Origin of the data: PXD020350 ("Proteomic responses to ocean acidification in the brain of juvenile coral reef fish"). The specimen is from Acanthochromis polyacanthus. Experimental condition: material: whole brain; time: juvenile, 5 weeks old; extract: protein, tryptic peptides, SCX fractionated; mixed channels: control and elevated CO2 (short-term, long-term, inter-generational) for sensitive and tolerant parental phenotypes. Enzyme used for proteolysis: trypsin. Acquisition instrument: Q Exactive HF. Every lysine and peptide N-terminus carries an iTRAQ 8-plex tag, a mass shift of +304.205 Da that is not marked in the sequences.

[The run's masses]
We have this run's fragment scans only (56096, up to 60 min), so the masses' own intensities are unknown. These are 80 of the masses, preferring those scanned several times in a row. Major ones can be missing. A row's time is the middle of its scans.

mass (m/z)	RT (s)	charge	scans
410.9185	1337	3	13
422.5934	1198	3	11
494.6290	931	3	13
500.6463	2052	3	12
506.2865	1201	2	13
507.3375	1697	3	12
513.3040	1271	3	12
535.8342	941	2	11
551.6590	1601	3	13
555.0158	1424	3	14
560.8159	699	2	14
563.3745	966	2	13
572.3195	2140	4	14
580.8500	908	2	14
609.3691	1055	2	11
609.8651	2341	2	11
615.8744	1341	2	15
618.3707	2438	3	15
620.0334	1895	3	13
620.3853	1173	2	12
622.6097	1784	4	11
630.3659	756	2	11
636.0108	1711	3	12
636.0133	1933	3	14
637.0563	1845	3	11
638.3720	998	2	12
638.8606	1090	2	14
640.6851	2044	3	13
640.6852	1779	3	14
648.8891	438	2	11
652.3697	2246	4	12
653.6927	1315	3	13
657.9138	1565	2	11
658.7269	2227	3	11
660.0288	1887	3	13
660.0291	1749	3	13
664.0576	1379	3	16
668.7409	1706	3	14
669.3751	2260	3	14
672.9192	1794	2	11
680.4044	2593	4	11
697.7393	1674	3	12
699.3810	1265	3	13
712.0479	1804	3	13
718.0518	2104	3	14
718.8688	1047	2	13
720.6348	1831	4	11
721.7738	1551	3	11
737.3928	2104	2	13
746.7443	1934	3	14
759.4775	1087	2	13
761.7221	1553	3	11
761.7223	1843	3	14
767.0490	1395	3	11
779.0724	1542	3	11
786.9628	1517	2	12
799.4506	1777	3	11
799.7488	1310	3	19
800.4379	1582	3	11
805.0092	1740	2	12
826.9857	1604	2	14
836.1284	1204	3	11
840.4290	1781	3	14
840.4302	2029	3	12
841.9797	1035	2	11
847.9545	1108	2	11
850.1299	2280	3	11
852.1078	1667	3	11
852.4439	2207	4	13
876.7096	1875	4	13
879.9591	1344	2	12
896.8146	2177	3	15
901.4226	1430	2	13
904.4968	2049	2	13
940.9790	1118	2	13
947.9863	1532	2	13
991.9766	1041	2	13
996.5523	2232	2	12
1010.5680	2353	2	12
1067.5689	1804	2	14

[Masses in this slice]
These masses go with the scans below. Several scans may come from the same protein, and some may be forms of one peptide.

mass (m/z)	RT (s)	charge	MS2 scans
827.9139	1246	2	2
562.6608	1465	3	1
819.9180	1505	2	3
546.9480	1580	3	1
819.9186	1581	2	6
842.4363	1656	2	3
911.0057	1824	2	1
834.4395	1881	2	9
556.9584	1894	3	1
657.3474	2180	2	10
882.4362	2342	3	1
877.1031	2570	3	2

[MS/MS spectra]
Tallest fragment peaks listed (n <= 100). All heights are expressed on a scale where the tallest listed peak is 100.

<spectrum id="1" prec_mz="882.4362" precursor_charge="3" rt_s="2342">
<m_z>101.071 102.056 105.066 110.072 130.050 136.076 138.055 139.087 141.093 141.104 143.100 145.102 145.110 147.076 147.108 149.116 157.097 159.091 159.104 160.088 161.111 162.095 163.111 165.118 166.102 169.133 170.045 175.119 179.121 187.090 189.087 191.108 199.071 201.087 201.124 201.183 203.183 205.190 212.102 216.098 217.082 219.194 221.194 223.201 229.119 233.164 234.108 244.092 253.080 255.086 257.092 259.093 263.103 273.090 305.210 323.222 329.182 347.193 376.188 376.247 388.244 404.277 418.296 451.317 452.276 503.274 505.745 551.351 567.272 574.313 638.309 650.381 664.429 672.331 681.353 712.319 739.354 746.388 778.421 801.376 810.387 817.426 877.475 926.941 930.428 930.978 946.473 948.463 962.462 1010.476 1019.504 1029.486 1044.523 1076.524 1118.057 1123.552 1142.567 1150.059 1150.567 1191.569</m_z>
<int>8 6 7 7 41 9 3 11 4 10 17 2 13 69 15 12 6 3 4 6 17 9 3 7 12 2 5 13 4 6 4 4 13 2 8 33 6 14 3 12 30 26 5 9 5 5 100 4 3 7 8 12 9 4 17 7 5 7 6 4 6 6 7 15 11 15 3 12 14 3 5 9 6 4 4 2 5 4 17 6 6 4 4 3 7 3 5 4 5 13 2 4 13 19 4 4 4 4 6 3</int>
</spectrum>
Fragment matches: 147.076: y1 +Q | 234.108: y2 +S | 347.193: y3 +L | 567.272: b2 +M(+15.99)D | 638.309: b3 +A | 739.354: b4 +T | 810.387: b5 +A | 1010.476: b7 +AE | 1123.552: b8 +L | 926.941: b14²⁺ | 962.462: b15²⁺ +A | 1076.524: b17²⁺ +LD | 1150.059: b18²⁺ +F | 130.050: y1-NH3 | 216.098: y2-H2O | 217.082: y2-NH3 | 329.182: y3-H2O | 503.274: b2-CH4SO | 574.313: b3-CH4SO | 946.473: b7-CH4SO | 376.188: int(LDF) | 101.071: Imm-Q | 102.056: Imm-E | 305.210: cleaved tag | 1150.567: b18²⁺ M+1
Call: M(+15.99)DATAAELVEERDTALDFLSQ (prob. 99%)

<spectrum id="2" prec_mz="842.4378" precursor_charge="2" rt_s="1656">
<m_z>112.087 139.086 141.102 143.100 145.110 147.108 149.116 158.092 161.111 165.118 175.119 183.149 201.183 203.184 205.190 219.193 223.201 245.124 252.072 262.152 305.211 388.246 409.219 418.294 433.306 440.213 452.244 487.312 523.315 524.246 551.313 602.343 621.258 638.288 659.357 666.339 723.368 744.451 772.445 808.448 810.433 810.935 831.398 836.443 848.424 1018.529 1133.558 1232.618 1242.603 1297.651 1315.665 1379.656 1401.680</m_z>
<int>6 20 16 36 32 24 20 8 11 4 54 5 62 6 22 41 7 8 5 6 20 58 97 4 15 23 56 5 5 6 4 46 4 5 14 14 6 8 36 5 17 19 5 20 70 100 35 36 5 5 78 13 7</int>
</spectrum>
Fragment matches: 175.119: y1 +R | 262.152: y2 +S | 409.219: y3 +F | 524.246: y4 +D | 638.288: y5 +N | 848.424: y7 +PI | 1018.529: y9 +GL | 1133.558: y10 +D | 1232.618: y11 +V | 452.244: b1 +M(+15.99) | 551.313: b2 +V | 666.339: b3 +D | 723.368: b4 +G | 836.443: b5 +L | 158.092: y1-NH3 | 245.124: y2-NH3 | 621.258: y5-NH3 | 831.398: y7-NH3 | 602.343: b3-CH4SO | 772.445: b5-CH4SO | 523.315: a2 | 808.448: a5 | 810.433: prec-CH4SO²⁺ | 440.213: int(PIND) | 112.087: Imm-R-NH3 | 305.211: cleaved tag | 810.935: prec-CH4SO²⁺ M+1
Call: M(+15.99)VDGLPINDFSR (prob. 99%)

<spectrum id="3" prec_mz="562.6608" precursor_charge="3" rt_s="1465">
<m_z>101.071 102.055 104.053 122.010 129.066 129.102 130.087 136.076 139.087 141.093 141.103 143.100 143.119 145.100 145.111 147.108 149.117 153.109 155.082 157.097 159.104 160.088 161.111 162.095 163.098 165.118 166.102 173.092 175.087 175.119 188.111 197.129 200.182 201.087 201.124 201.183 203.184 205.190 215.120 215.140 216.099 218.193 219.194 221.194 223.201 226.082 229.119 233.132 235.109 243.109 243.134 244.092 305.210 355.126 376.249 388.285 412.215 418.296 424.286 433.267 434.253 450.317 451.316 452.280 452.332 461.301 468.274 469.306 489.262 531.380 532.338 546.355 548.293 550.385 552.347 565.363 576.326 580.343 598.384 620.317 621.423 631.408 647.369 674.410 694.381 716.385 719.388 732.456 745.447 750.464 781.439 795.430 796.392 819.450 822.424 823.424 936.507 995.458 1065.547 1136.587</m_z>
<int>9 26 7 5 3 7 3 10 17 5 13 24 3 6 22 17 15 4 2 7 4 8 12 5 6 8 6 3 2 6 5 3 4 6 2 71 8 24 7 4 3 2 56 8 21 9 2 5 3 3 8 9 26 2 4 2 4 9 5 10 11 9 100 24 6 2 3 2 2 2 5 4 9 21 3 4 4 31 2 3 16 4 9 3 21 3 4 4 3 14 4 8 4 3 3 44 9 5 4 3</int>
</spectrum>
Fragment matches: 451.316: y1 +K | 550.385: y2 +V | 621.423: y3 +A | 750.464: y4 +E | 823.424: b6 | 936.507: b7 +L | 1065.547: b8 +E | 1136.587: b9 +A | 732.456: y4-H2O | 795.430: a6 | 102.055: Imm-E | 104.053: Imm-M | 305.210: cleaved tag
Call: MAGATSLEAVK (prob. 98%)

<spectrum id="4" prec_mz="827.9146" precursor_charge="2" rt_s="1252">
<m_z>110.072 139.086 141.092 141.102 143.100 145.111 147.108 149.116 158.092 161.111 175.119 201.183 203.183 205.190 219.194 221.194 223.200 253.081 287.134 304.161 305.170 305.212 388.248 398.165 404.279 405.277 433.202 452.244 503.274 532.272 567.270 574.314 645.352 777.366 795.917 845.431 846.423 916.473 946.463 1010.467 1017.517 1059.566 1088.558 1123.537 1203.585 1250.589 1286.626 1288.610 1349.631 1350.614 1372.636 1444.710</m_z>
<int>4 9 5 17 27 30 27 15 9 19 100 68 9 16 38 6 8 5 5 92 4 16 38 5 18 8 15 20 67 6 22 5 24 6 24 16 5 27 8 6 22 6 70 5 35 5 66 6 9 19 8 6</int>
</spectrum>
Fragment matches: 175.119: y1 +R | 304.161: y2 +E | 433.202: y3 +E | 532.272: y4 +V | 645.352: y5 +L | 845.431: y7 +AE | 916.473: y8 +A | 1017.517: y9 +T | 1088.558: y10 +A | 1203.585: y11 +D | 452.244: b1 +M(+15.99) | 567.270: b2 +D | 1010.467: b7 | 158.092: y1-NH3 | 287.134: y2-NH3 | 503.274: b2-CH4SO | 574.314: b3-CH4SO | 795.917: prec-CH4SO²⁺ | 305.212: cleaved tag
Call: M(+15.99)DATAAELVEER (prob. 99%)

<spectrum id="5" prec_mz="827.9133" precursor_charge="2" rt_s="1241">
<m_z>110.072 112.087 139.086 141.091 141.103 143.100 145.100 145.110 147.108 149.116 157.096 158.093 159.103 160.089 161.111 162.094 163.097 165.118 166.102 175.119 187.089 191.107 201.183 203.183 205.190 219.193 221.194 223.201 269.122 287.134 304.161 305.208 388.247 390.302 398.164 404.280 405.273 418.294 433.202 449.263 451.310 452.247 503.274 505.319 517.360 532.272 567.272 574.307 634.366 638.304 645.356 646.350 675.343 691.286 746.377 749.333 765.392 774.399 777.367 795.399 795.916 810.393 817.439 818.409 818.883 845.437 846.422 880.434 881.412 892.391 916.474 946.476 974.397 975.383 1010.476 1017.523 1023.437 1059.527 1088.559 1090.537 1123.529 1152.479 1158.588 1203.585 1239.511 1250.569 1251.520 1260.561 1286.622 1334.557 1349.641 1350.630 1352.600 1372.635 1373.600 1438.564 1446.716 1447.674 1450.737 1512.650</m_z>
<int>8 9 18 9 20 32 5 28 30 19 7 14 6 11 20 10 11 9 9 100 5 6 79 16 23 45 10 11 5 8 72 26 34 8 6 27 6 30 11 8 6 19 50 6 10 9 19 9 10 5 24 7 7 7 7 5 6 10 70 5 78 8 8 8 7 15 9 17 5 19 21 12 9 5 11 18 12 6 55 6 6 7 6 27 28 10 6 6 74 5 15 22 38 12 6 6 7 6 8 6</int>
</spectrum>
Same precursor as scan 4 and at about the same time. The peaks in common include scan 4's y3, y4, y5, y7, y8, y9, y10 and y11.
Fragment matches: 175.119: y1 +R | 304.161: y2 +E | 433.202: y3 +E | 532.272: y4 +V | 645.356: y5 +L | 774.399: y6 +E | 845.437: y7 +A | 916.474: y8 +A | 1017.523: y9 +T | 1088.559: y10 +A | 1203.585: y11 +D | 452.247: b1 +M(+15.99) | 567.272: b2 +D | 810.393: b5 +ATA | 1010.476: b7 +AE | 158.093: y1-NH3 | 287.134: y2-NH3 | 503.274: b2-CH4SO | 817.439: b6-CH4SO | 946.476: b7-CH4SO | 795.916: prec-CH4SO²⁺ | 112.087: Imm-R-NH3
Call: M(+15.99)DATAAELVEER (prob. 99%)

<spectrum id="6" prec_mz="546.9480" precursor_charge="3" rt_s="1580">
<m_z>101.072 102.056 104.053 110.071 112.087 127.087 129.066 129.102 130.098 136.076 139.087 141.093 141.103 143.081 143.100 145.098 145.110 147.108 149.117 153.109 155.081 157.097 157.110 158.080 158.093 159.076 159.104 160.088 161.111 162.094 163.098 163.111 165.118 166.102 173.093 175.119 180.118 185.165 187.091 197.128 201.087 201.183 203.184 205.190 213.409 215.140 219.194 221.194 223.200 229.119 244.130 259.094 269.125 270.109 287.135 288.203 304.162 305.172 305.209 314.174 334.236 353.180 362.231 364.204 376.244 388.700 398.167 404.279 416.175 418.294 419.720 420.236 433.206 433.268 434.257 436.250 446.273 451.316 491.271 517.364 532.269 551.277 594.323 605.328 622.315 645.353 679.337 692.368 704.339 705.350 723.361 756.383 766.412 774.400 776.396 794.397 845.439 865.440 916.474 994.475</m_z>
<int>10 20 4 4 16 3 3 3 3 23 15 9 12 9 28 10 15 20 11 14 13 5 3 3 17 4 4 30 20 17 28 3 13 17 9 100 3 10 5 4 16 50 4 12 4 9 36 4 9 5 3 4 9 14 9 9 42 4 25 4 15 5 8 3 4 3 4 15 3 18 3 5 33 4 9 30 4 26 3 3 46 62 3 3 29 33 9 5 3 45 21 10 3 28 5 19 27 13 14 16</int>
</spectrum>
Compared with scan 5, this peptide measures about 15.99 Da lighter. The peaks in common include that scan's y1, y2, y3, y4, y5, y6, y7 and y8. Moved by the same mass: scan 5's b1 to 436.250, b2 to 551.277, b5 to 794.397, b7 to 994.475.
Fragment matches: 175.119: y1 +R | 304.162: y2 +E | 433.206: y3 +E | 532.269: y4 +V | 645.353: y5 +L | 774.400: y6 +E | 845.439: y7 +A | 916.474: y8 +A | 436.250: b1 +M | 551.277: b2 +D | 622.315: b3 +A | 723.361: b4 +T | 794.397: b5 +A | 865.440: b6 +A | 994.475: b7 +E | 158.093: y1-NH3 | 287.135: y2-NH3 | 416.175: y3-NH3 | 314.174: y5-H2O²⁺ | 756.383: y6-H2O | 705.350: b4-H2O | 776.396: b5-H2O | 594.323: a3 | 143.081: int(AA) | 145.098: int(AT-CO) | 155.081: int(AT-H2O) | 173.093: int(AT) | 201.087: int(AE) | 229.119: int(VE) | 244.130: int(ATA) | 259.094: int(EE) | 102.056: Imm-E | 104.053: Imm-M | 112.087: Imm-R-NH3 | 305.209: cleaved tag
Call: MDATAAELVEER (prob. 99%)

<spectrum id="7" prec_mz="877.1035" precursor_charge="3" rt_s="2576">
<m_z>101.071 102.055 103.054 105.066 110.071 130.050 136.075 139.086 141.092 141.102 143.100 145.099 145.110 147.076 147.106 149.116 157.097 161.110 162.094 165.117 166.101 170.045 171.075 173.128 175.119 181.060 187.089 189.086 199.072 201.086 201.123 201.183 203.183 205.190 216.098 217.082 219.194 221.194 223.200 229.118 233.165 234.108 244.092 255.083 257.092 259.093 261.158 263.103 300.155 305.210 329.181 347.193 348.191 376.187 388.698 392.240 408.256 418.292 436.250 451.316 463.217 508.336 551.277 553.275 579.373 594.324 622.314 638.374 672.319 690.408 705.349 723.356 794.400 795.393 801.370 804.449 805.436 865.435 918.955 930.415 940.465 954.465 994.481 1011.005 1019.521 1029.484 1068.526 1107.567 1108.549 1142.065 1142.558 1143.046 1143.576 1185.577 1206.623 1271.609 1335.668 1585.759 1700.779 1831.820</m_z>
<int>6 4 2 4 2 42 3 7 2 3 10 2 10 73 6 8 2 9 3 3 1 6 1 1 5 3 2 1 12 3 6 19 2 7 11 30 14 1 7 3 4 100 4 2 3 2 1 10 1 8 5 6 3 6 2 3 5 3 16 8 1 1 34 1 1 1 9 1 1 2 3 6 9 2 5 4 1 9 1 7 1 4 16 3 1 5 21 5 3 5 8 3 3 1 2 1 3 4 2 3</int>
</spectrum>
Relative to scan 1, the neutral mass is about 16.00 Da lighter. Shared peaks include scan 1's y1, y2 and y3. Shifted by that mass: that scan's b2 to 551.277, b3 to 622.314, b4 to 723.356, b5 to 794.400, b7 to 994.481.
Fragment matches: 147.076: y1 +Q | 234.108: y2 +S | 347.193: y3 +L | 436.250: b1 +M | 551.277: b2 +D | 622.314: b3 +A | 723.356: b4 +T | 794.400: b5 +A | 865.435: b6 +A | 994.481: b7 +E | 1107.567: b8 +L | 1206.623: b9 +V | 1335.668: b10 +E | 918.955: b14²⁺ | 954.465: b15²⁺ +A | 1011.005: b16²⁺ +L | 1068.526: b17²⁺ +D | 1142.065: b18²⁺ +F | 130.050: y1-NH3 | 216.098: y2-H2O | 217.082: y2-NH3 | 329.181: y3-H2O | 705.349: b4-H2O | 408.256: a1 | 594.324: a3 | 173.128: int(LS-CO) | 201.086: int(AE) | 201.123: int(LS) | 229.118: int(VE) | 233.165: int(FL-CO) | 259.093: int(EE) | 261.158: int(FL) | 263.103: int(DF) | 300.155: int(ALD) | 348.191: int(FLS) | 376.187: int(LDF) | 463.217: int(DFLS) | 101.071: Imm-Q | 102.055: Imm-E | 305.210: cleaved tag | 1142.558: b18²⁺ M+1
Call: MDATAAELVEERDTALDFLSQ (prob. 99%)

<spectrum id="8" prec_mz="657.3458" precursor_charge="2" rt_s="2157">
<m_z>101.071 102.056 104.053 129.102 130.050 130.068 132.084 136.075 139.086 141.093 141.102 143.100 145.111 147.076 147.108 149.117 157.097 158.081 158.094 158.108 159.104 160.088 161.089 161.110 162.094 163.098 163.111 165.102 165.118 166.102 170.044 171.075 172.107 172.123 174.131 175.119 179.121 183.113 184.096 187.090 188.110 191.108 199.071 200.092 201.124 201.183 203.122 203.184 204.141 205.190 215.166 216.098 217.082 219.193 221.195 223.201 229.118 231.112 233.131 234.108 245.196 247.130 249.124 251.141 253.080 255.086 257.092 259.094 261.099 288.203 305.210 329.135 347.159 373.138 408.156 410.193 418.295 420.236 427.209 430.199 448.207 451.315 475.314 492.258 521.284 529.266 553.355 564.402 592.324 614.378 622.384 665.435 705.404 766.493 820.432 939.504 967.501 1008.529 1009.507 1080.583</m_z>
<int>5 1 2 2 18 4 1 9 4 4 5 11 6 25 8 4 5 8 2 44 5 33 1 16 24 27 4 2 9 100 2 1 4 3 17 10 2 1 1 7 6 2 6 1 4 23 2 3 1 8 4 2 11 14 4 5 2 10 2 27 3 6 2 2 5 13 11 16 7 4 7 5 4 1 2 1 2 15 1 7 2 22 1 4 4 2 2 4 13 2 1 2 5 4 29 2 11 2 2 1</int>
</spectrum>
Fragment matches: 147.076: y1 +Q | 234.108: y2 +S | 420.236: b1 +D | 521.284: b2 +T | 592.324: b3 +A | 705.404: b4 +L | 820.432: b5 +D | 967.501: b6 +F | 1080.583: b7 +L | 130.050: y1-NH3 | 216.098: y2-H2O | 217.082: y2-NH3 | 939.504: a6 | 101.071: Imm-Q | 305.210: cleaved tag
Call: DTALDFLSQ (prob. 99%)

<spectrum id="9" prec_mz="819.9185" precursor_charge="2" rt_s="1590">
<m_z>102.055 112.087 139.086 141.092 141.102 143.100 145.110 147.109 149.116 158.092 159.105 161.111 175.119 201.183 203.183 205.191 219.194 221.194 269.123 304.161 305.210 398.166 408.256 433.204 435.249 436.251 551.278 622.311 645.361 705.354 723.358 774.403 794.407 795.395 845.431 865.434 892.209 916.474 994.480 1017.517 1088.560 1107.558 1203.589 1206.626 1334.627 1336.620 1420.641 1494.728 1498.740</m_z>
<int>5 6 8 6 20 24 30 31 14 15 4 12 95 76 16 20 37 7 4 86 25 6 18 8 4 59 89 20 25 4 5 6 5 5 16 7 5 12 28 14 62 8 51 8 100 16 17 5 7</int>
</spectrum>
Same neutral mass as scan 6, in a different charge state and at about the same time. The peaks in common include that scan's b7, y1, y2, y3, y5, y6, y7 and y8.
Fragment matches: 175.119: y1 +R | 304.161: y2 +E | 433.204: y3 +E | 645.361: y5 +LV | 774.403: y6 +E | 845.431: y7 +A | 916.474: y8 +A | 1017.517: y9 +T | 1088.560: y10 +A | 1203.589: y11 +D | 436.251: b1 +M | 551.278: b2 +D | 622.311: b3 +A | 723.358: b4 +T | 794.407: b5 +A | 865.434: b6 +A | 994.480: b7 +E | 1107.558: b8 +L | 1206.626: b9 +V | 158.092: y1-NH3 | 705.354: b4-H2O | 408.256: a1 | 102.055: Imm-E | 112.087: Imm-R-NH3 | 305.210: cleaved tag
Call: MDATAAELVEER (prob. 99%)

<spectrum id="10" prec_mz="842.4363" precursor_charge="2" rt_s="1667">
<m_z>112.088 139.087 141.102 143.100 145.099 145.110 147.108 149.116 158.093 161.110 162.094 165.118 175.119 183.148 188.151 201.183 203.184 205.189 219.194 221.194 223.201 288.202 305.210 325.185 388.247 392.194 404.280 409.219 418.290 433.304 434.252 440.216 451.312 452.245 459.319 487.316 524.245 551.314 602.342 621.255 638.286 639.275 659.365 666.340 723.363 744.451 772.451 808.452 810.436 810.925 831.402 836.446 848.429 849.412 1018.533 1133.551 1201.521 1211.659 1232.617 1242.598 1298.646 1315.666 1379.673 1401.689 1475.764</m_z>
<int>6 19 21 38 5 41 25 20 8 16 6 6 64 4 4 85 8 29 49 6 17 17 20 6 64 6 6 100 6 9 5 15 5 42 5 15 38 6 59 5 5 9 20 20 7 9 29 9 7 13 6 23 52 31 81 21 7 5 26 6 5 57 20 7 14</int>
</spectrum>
Same precursor as scan 2 and at about the same time. Shared peaks include that scan's y1, y3, y4, y5, y7, y9, y10 and y11.
Fragment matches: 175.119: y1 +R | 409.219: y3 +FS | 524.245: y4 +D | 638.286: y5 +N | 848.429: y7 +PI | 1018.533: y9 +GL | 1133.551: y10 +D | 1232.617: y11 +V | 452.245: b1 +M(+15.99) | 551.314: b2 +V | 666.340: b3 +D | 723.363: b4 +G | 836.446: b5 +L | 158.093: y1-NH3 | 392.194: y3-NH3 | 621.255: y5-NH3 | 831.402: y7-NH3 | 487.316: b2-CH4SO | 602.342: b3-CH4SO | 659.365: b4-CH4SO | 772.451: b5-CH4SO | 1211.659: b9-CH4SO | 808.452: a5 | 810.436: prec-CH4SO²⁺ | 325.185: int(PIN) | 112.088: Imm-R-NH3 | 305.210: cleaved tag
Call: M(+15.99)VDGLPINDFSR (prob. 99%)

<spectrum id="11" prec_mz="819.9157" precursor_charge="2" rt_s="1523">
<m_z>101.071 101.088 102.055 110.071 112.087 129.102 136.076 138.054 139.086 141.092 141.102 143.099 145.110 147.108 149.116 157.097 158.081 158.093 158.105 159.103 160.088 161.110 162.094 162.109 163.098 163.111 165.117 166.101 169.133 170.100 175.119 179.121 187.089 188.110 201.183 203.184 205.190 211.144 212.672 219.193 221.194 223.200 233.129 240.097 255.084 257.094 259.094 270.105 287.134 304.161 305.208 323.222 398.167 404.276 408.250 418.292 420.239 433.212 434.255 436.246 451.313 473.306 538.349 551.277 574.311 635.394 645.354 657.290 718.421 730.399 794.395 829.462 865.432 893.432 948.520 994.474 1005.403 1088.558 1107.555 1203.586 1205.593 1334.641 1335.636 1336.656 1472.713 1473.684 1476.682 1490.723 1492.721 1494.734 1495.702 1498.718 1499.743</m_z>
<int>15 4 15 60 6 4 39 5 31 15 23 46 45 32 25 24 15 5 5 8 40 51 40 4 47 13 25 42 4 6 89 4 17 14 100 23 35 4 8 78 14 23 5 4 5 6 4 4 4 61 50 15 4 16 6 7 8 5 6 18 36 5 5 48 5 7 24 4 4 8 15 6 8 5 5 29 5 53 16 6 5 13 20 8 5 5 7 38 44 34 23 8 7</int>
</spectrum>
The same neutral mass as scan 6, at another charge. Shared peaks include that scan's b2, b5, b6, b7, y1, y2, y3 and y5.
Fragment matches: 175.119: y1 +R | 304.161: y2 +E | 433.212: y3 +E | 645.354: y5 +LV | 1088.558: y10 | 1203.586: y11 +D | 436.246: b1 +M | 551.277: b2 +D | 794.395: b5 +ATA | 865.432: b6 +A | 994.474: b7 +E | 1107.555: b8 +L | 158.093: y1-NH3 | 287.134: y2-NH3 | 408.250: a1 | 102.055: Imm-E | 112.087: Imm-R-NH3 | 305.208: cleaved tag
Call: MDATAAELVEER (prob. 99%)

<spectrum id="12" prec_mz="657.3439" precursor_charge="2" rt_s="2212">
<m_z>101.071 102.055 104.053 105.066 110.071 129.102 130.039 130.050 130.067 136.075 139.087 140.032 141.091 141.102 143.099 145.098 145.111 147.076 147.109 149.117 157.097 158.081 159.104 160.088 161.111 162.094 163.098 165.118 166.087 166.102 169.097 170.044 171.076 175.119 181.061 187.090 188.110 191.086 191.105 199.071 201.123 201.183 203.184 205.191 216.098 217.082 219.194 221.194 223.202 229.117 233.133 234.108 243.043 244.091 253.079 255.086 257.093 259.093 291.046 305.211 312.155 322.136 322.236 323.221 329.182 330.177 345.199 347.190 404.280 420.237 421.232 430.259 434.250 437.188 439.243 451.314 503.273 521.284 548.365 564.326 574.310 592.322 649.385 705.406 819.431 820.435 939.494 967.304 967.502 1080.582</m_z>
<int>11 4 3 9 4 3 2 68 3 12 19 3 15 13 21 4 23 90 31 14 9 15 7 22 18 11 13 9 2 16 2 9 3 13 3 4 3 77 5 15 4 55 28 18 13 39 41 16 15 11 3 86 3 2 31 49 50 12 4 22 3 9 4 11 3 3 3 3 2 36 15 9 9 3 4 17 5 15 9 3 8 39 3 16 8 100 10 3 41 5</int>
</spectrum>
The same precursor as scan 8. Shared peaks include scan 8's b2, b3, b4, b5, b6, b7, y1 and y2.
Fragment matches: 147.076: y1 +Q | 234.108: y2 +S | 347.190: y3 +L | 420.237: b1 +D | 521.284: b2 +T | 592.322: b3 +A | 705.406: b4 +L | 820.435: b5 +D | 967.502: b6 +F | 1080.582: b7 +L | 130.050: y1-NH3 | 216.098: y2-H2O | 217.082: y2-NH3 | 329.182: y3-H2O | 503.273: b2-H2O | 574.310: b3-H2O | 564.326: a3 | 101.071: Imm-Q | 305.211: cleaved tag
Call: DTALDFLSQ (prob. 99%)

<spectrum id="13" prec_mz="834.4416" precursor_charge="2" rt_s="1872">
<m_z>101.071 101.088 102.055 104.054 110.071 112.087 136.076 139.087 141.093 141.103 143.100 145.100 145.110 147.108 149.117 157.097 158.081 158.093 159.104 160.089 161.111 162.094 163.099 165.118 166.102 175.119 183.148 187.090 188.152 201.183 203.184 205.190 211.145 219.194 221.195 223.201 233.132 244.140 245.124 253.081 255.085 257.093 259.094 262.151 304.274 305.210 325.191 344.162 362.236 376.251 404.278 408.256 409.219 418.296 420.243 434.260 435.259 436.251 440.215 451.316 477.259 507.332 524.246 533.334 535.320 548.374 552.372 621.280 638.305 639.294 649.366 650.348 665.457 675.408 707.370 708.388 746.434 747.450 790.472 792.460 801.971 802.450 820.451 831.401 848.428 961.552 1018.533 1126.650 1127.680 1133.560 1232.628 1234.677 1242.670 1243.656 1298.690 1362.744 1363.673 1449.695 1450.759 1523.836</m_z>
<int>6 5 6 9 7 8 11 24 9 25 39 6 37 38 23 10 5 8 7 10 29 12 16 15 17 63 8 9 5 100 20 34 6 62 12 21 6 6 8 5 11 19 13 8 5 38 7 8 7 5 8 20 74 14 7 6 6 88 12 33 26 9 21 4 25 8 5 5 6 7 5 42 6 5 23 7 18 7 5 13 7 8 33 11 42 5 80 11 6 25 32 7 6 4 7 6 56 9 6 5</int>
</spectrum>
Against scan 10, the neutral mass is about 15.99 Da lighter. Shared peaks include that scan's y1, y3, y4, y7, y9, y10 and y11. Moved by the same mass: scan 10's b1 to 436.251, b2 to 535.320, b3 to 650.348, b4 to 707.370, b5 to 820.451.
Fragment matches: 175.119: y1 +R | 262.151: y2 +S | 409.219: y3 +F | 524.246: y4 +D | 848.428: y7 +PIN | 1018.533: y9 +GL | 1133.560: y10 +D | 1232.628: y11 +V | 436.251: b1 +M | 535.320: b2 +V | 650.348: b3 +D | 707.370: b4 +G | 820.451: b5 +L | 158.093: y1-NH3 | 244.140: y2-H2O | 245.124: y2-NH3 | 831.401: y7-NH3 | 802.450: b5-H2O | 408.256: a1 | 792.460: a5 | 440.215: int(PIND) | 104.054: Imm-M | 112.087: Imm-R-NH3 | 305.210: cleaved tag
Call: MVDGLPINDFSR (prob. 99%)

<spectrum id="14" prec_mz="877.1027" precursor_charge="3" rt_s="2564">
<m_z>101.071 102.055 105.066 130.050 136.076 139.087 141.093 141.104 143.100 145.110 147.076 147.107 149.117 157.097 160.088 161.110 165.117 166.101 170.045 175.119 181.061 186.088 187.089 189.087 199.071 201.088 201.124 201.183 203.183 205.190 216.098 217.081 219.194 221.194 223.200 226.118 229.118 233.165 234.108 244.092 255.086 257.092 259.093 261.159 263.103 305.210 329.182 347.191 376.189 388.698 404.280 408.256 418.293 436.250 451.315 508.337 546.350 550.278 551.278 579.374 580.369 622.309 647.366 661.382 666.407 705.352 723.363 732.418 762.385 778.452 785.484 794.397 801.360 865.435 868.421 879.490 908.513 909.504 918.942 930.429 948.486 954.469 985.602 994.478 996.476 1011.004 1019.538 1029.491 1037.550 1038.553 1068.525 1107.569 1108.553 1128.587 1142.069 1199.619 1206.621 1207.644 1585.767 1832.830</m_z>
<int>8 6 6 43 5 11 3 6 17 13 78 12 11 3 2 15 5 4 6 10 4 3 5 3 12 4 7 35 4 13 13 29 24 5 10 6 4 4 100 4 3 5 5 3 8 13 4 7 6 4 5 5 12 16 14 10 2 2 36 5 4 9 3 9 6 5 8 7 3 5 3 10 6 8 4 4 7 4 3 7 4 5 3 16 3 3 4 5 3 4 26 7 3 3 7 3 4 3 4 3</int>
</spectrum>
The same precursor as scan 7 and at about the same time. The peaks in common include scan 7's b14²⁺, b15²⁺, b16²⁺, b17²⁺, b18²⁺, y1, y2 and y3.
Fragment matches: 147.076: y1 +Q | 234.108: y2 +S | 347.191: y3 +L | 436.250: b1 +M | 551.278: b2 +D | 622.309: b3 +A | 723.363: b4 +T | 794.397: b5 +A | 865.435: b6 +A | 994.478: b7 +E | 1107.569: b8 +L | 1206.621: b9 +V | 868.421: b13²⁺ | 918.942: b14²⁺ +T | 954.469: b15²⁺ +A | 1011.004: b16²⁺ +L | 1068.525: b17²⁺ +D | 1142.069: b18²⁺ +F | 130.050: y1-NH3 | 216.098: y2-H2O | 217.081: y2-NH3 | 329.182: y3-H2O | 705.352: b4-H2O | 408.256: a1 | 201.088: int(AE) | 201.124: int(LS) | 229.118: int(VE) | 233.165: int(FL-CO) | 259.093: int(EE) | 261.159: int(FL) | 263.103: int(DF) | 101.071: Imm-Q | 102.055: Imm-E | 305.210: cleaved tag
Call: MDATAAELVEERDTALDFLSQ (prob. 99%)

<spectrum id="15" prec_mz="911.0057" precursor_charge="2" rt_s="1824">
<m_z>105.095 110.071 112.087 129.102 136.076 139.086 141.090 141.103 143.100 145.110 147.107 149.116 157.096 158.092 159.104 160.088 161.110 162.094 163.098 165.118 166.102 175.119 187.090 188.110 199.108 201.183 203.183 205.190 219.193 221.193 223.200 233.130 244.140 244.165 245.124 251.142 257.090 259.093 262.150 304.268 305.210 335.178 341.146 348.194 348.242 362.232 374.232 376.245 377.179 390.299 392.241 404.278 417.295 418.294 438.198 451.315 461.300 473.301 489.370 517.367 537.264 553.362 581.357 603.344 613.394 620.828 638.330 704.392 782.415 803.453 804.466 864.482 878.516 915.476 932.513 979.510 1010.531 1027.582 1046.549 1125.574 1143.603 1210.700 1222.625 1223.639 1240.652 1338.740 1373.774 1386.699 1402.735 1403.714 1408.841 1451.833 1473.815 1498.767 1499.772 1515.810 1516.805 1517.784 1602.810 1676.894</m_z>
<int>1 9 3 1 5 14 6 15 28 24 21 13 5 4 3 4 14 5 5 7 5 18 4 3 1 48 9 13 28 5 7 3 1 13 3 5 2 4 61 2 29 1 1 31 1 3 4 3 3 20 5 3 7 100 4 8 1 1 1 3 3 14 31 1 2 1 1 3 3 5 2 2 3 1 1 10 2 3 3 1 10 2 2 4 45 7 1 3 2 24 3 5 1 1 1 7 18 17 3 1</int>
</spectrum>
Fragment matches: 175.119: y1 +R | 262.150: y2 +S | 377.179: y3 +D | 603.344: y5 +LL | 704.392: y6 +T | 803.453: y7 +V | 932.513: y8 +E | 1046.549: y9 +N | 1143.603: y10 +P | 1240.652: y11 +P | 620.828: y11²⁺ | 1403.714: y12 +Y | 418.294: b1 +I | 581.357: b2 +Y | 158.092: y1-NH3 | 244.140: y2-H2O | 245.124: y2-NH3 | 915.476: y8-NH3 | 1125.574: y10-H2O | 1222.625: y11-H2O | 1223.639: y11-NH3 | 1386.699: y12-NH3 | 390.299: a1 | 553.362: a2 | 341.146: int(PNE) | 438.198: int(PPNE) | 537.264: int(PPNEV) | 112.087: Imm-R-NH3 | 136.076: Imm-Y | 305.210: cleaved tag
Call: IYPPNEVTLLDSR (prob. 99%)

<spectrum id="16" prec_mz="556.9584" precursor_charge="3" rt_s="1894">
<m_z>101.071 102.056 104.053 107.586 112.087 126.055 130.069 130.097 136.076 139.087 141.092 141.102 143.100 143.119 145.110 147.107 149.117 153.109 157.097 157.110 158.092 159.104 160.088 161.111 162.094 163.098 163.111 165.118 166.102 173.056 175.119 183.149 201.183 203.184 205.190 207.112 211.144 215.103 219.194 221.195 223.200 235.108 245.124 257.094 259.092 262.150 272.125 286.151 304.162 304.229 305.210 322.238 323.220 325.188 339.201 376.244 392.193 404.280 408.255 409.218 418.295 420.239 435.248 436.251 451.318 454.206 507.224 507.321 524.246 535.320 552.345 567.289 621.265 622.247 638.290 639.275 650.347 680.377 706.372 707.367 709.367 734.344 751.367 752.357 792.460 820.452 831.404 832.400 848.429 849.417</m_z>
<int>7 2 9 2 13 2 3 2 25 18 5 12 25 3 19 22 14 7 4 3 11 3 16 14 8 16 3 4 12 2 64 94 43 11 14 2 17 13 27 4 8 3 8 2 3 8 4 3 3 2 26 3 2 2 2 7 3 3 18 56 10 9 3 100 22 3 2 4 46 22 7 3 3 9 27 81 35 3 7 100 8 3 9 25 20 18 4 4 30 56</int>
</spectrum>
Relative to scan 13, this peptide measures about 0.98 Da heavier. The peaks in common include scan 13's b2, b3, b4, b5, y1, y2, y3 and y4. Moved by the same mass: that scan's y7 to 849.417.
Fragment matches: 175.119: y1 +R | 262.150: y2 +S | 409.218: y3 +F | 524.246: y4 +D | 639.275: y5 +N(+0.98) | 752.357: y6 +I | 849.417: y7 +P | 436.251: b1 +M | 535.320: b2 +V | 650.347: b3 +D | 707.367: b4 +G | 820.452: b5 +L | 157.110: y1-H2O | 158.092: y1-NH3 | 245.124: y2-NH3 | 392.193: y3-NH3 | 507.224: y4-NH3 | 621.265: y5-H2O | 622.247: y5-NH3 | 734.344: y6-H2O | 831.404: y7-H2O | 408.255: a1 | 507.321: a2 | 792.460: a5 | 173.056: int(DG) | 183.149: int(LP-CO) | 207.112: int(FS-CO) | 211.144: int(LP) | 215.103: int(VD) | 235.108: int(FS) | 272.125: int(VDG) | 104.053: Imm-M | 112.087: Imm-R-NH3 | 305.210: cleaved tag | 832.400: y7-H2O M+1
Call: MVDGLPIN(+0.98)DFSR (prob. 98%)

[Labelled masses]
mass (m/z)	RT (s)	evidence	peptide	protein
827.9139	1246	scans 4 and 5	M(+15.99)DATAAELVEER	Malate dehydrogenase (A0A3Q1GRH1)
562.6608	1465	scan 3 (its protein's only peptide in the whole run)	MAGATSLEAVK	Tropomyosin alpha-1 chain (A0A3Q1FA79) (rests on one peptide)
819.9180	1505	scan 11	MDATAAELVEER	Malate dehydrogenase (A0A3Q1GRH1)
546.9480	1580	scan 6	MDATAAELVEER	Malate dehydrogenase (A0A3Q1GRH1)
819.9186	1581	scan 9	MDATAAELVEER	Malate dehydrogenase (A0A3Q1GRH1)
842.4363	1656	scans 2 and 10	M(+15.99)VDGLPINDFSR	Malate dehydrogenase (A0A3Q1GRH1)
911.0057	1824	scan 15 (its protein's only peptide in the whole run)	IYPPNEVTLLDSR	receptor protein-tyrosine kinase (A0A3Q1FV99) (rests on one peptide)
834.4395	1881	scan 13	MVDGLPINDFSR	Malate dehydrogenase (A0A3Q1GRH1)
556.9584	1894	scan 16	MVDGLPIN(+0.98)DFSR	Malate dehydrogenase (A0A3Q1GRH1)
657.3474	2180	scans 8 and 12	DTALDFLSQ	Malate dehydrogenase (A0A3Q1GRH1)
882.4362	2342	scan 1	M(+15.99)DATAAELVEERDTALDFLSQ	Malate dehydrogenase (A0A3Q1GRH1)
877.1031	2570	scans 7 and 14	MDATAAELVEERDTALDFLSQ	Malate dehydrogenase (A0A3Q1GRH1)

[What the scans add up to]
- Scans 1, 2, 4, 5, 6, 7, 8, 9, 10, 11, 12, 13, 14 and 16: 4 peptides of Malate dehydrogenase (A0A3Q1GRH1). These scans cover residues 316-327 and 330-350 of its 350 residues.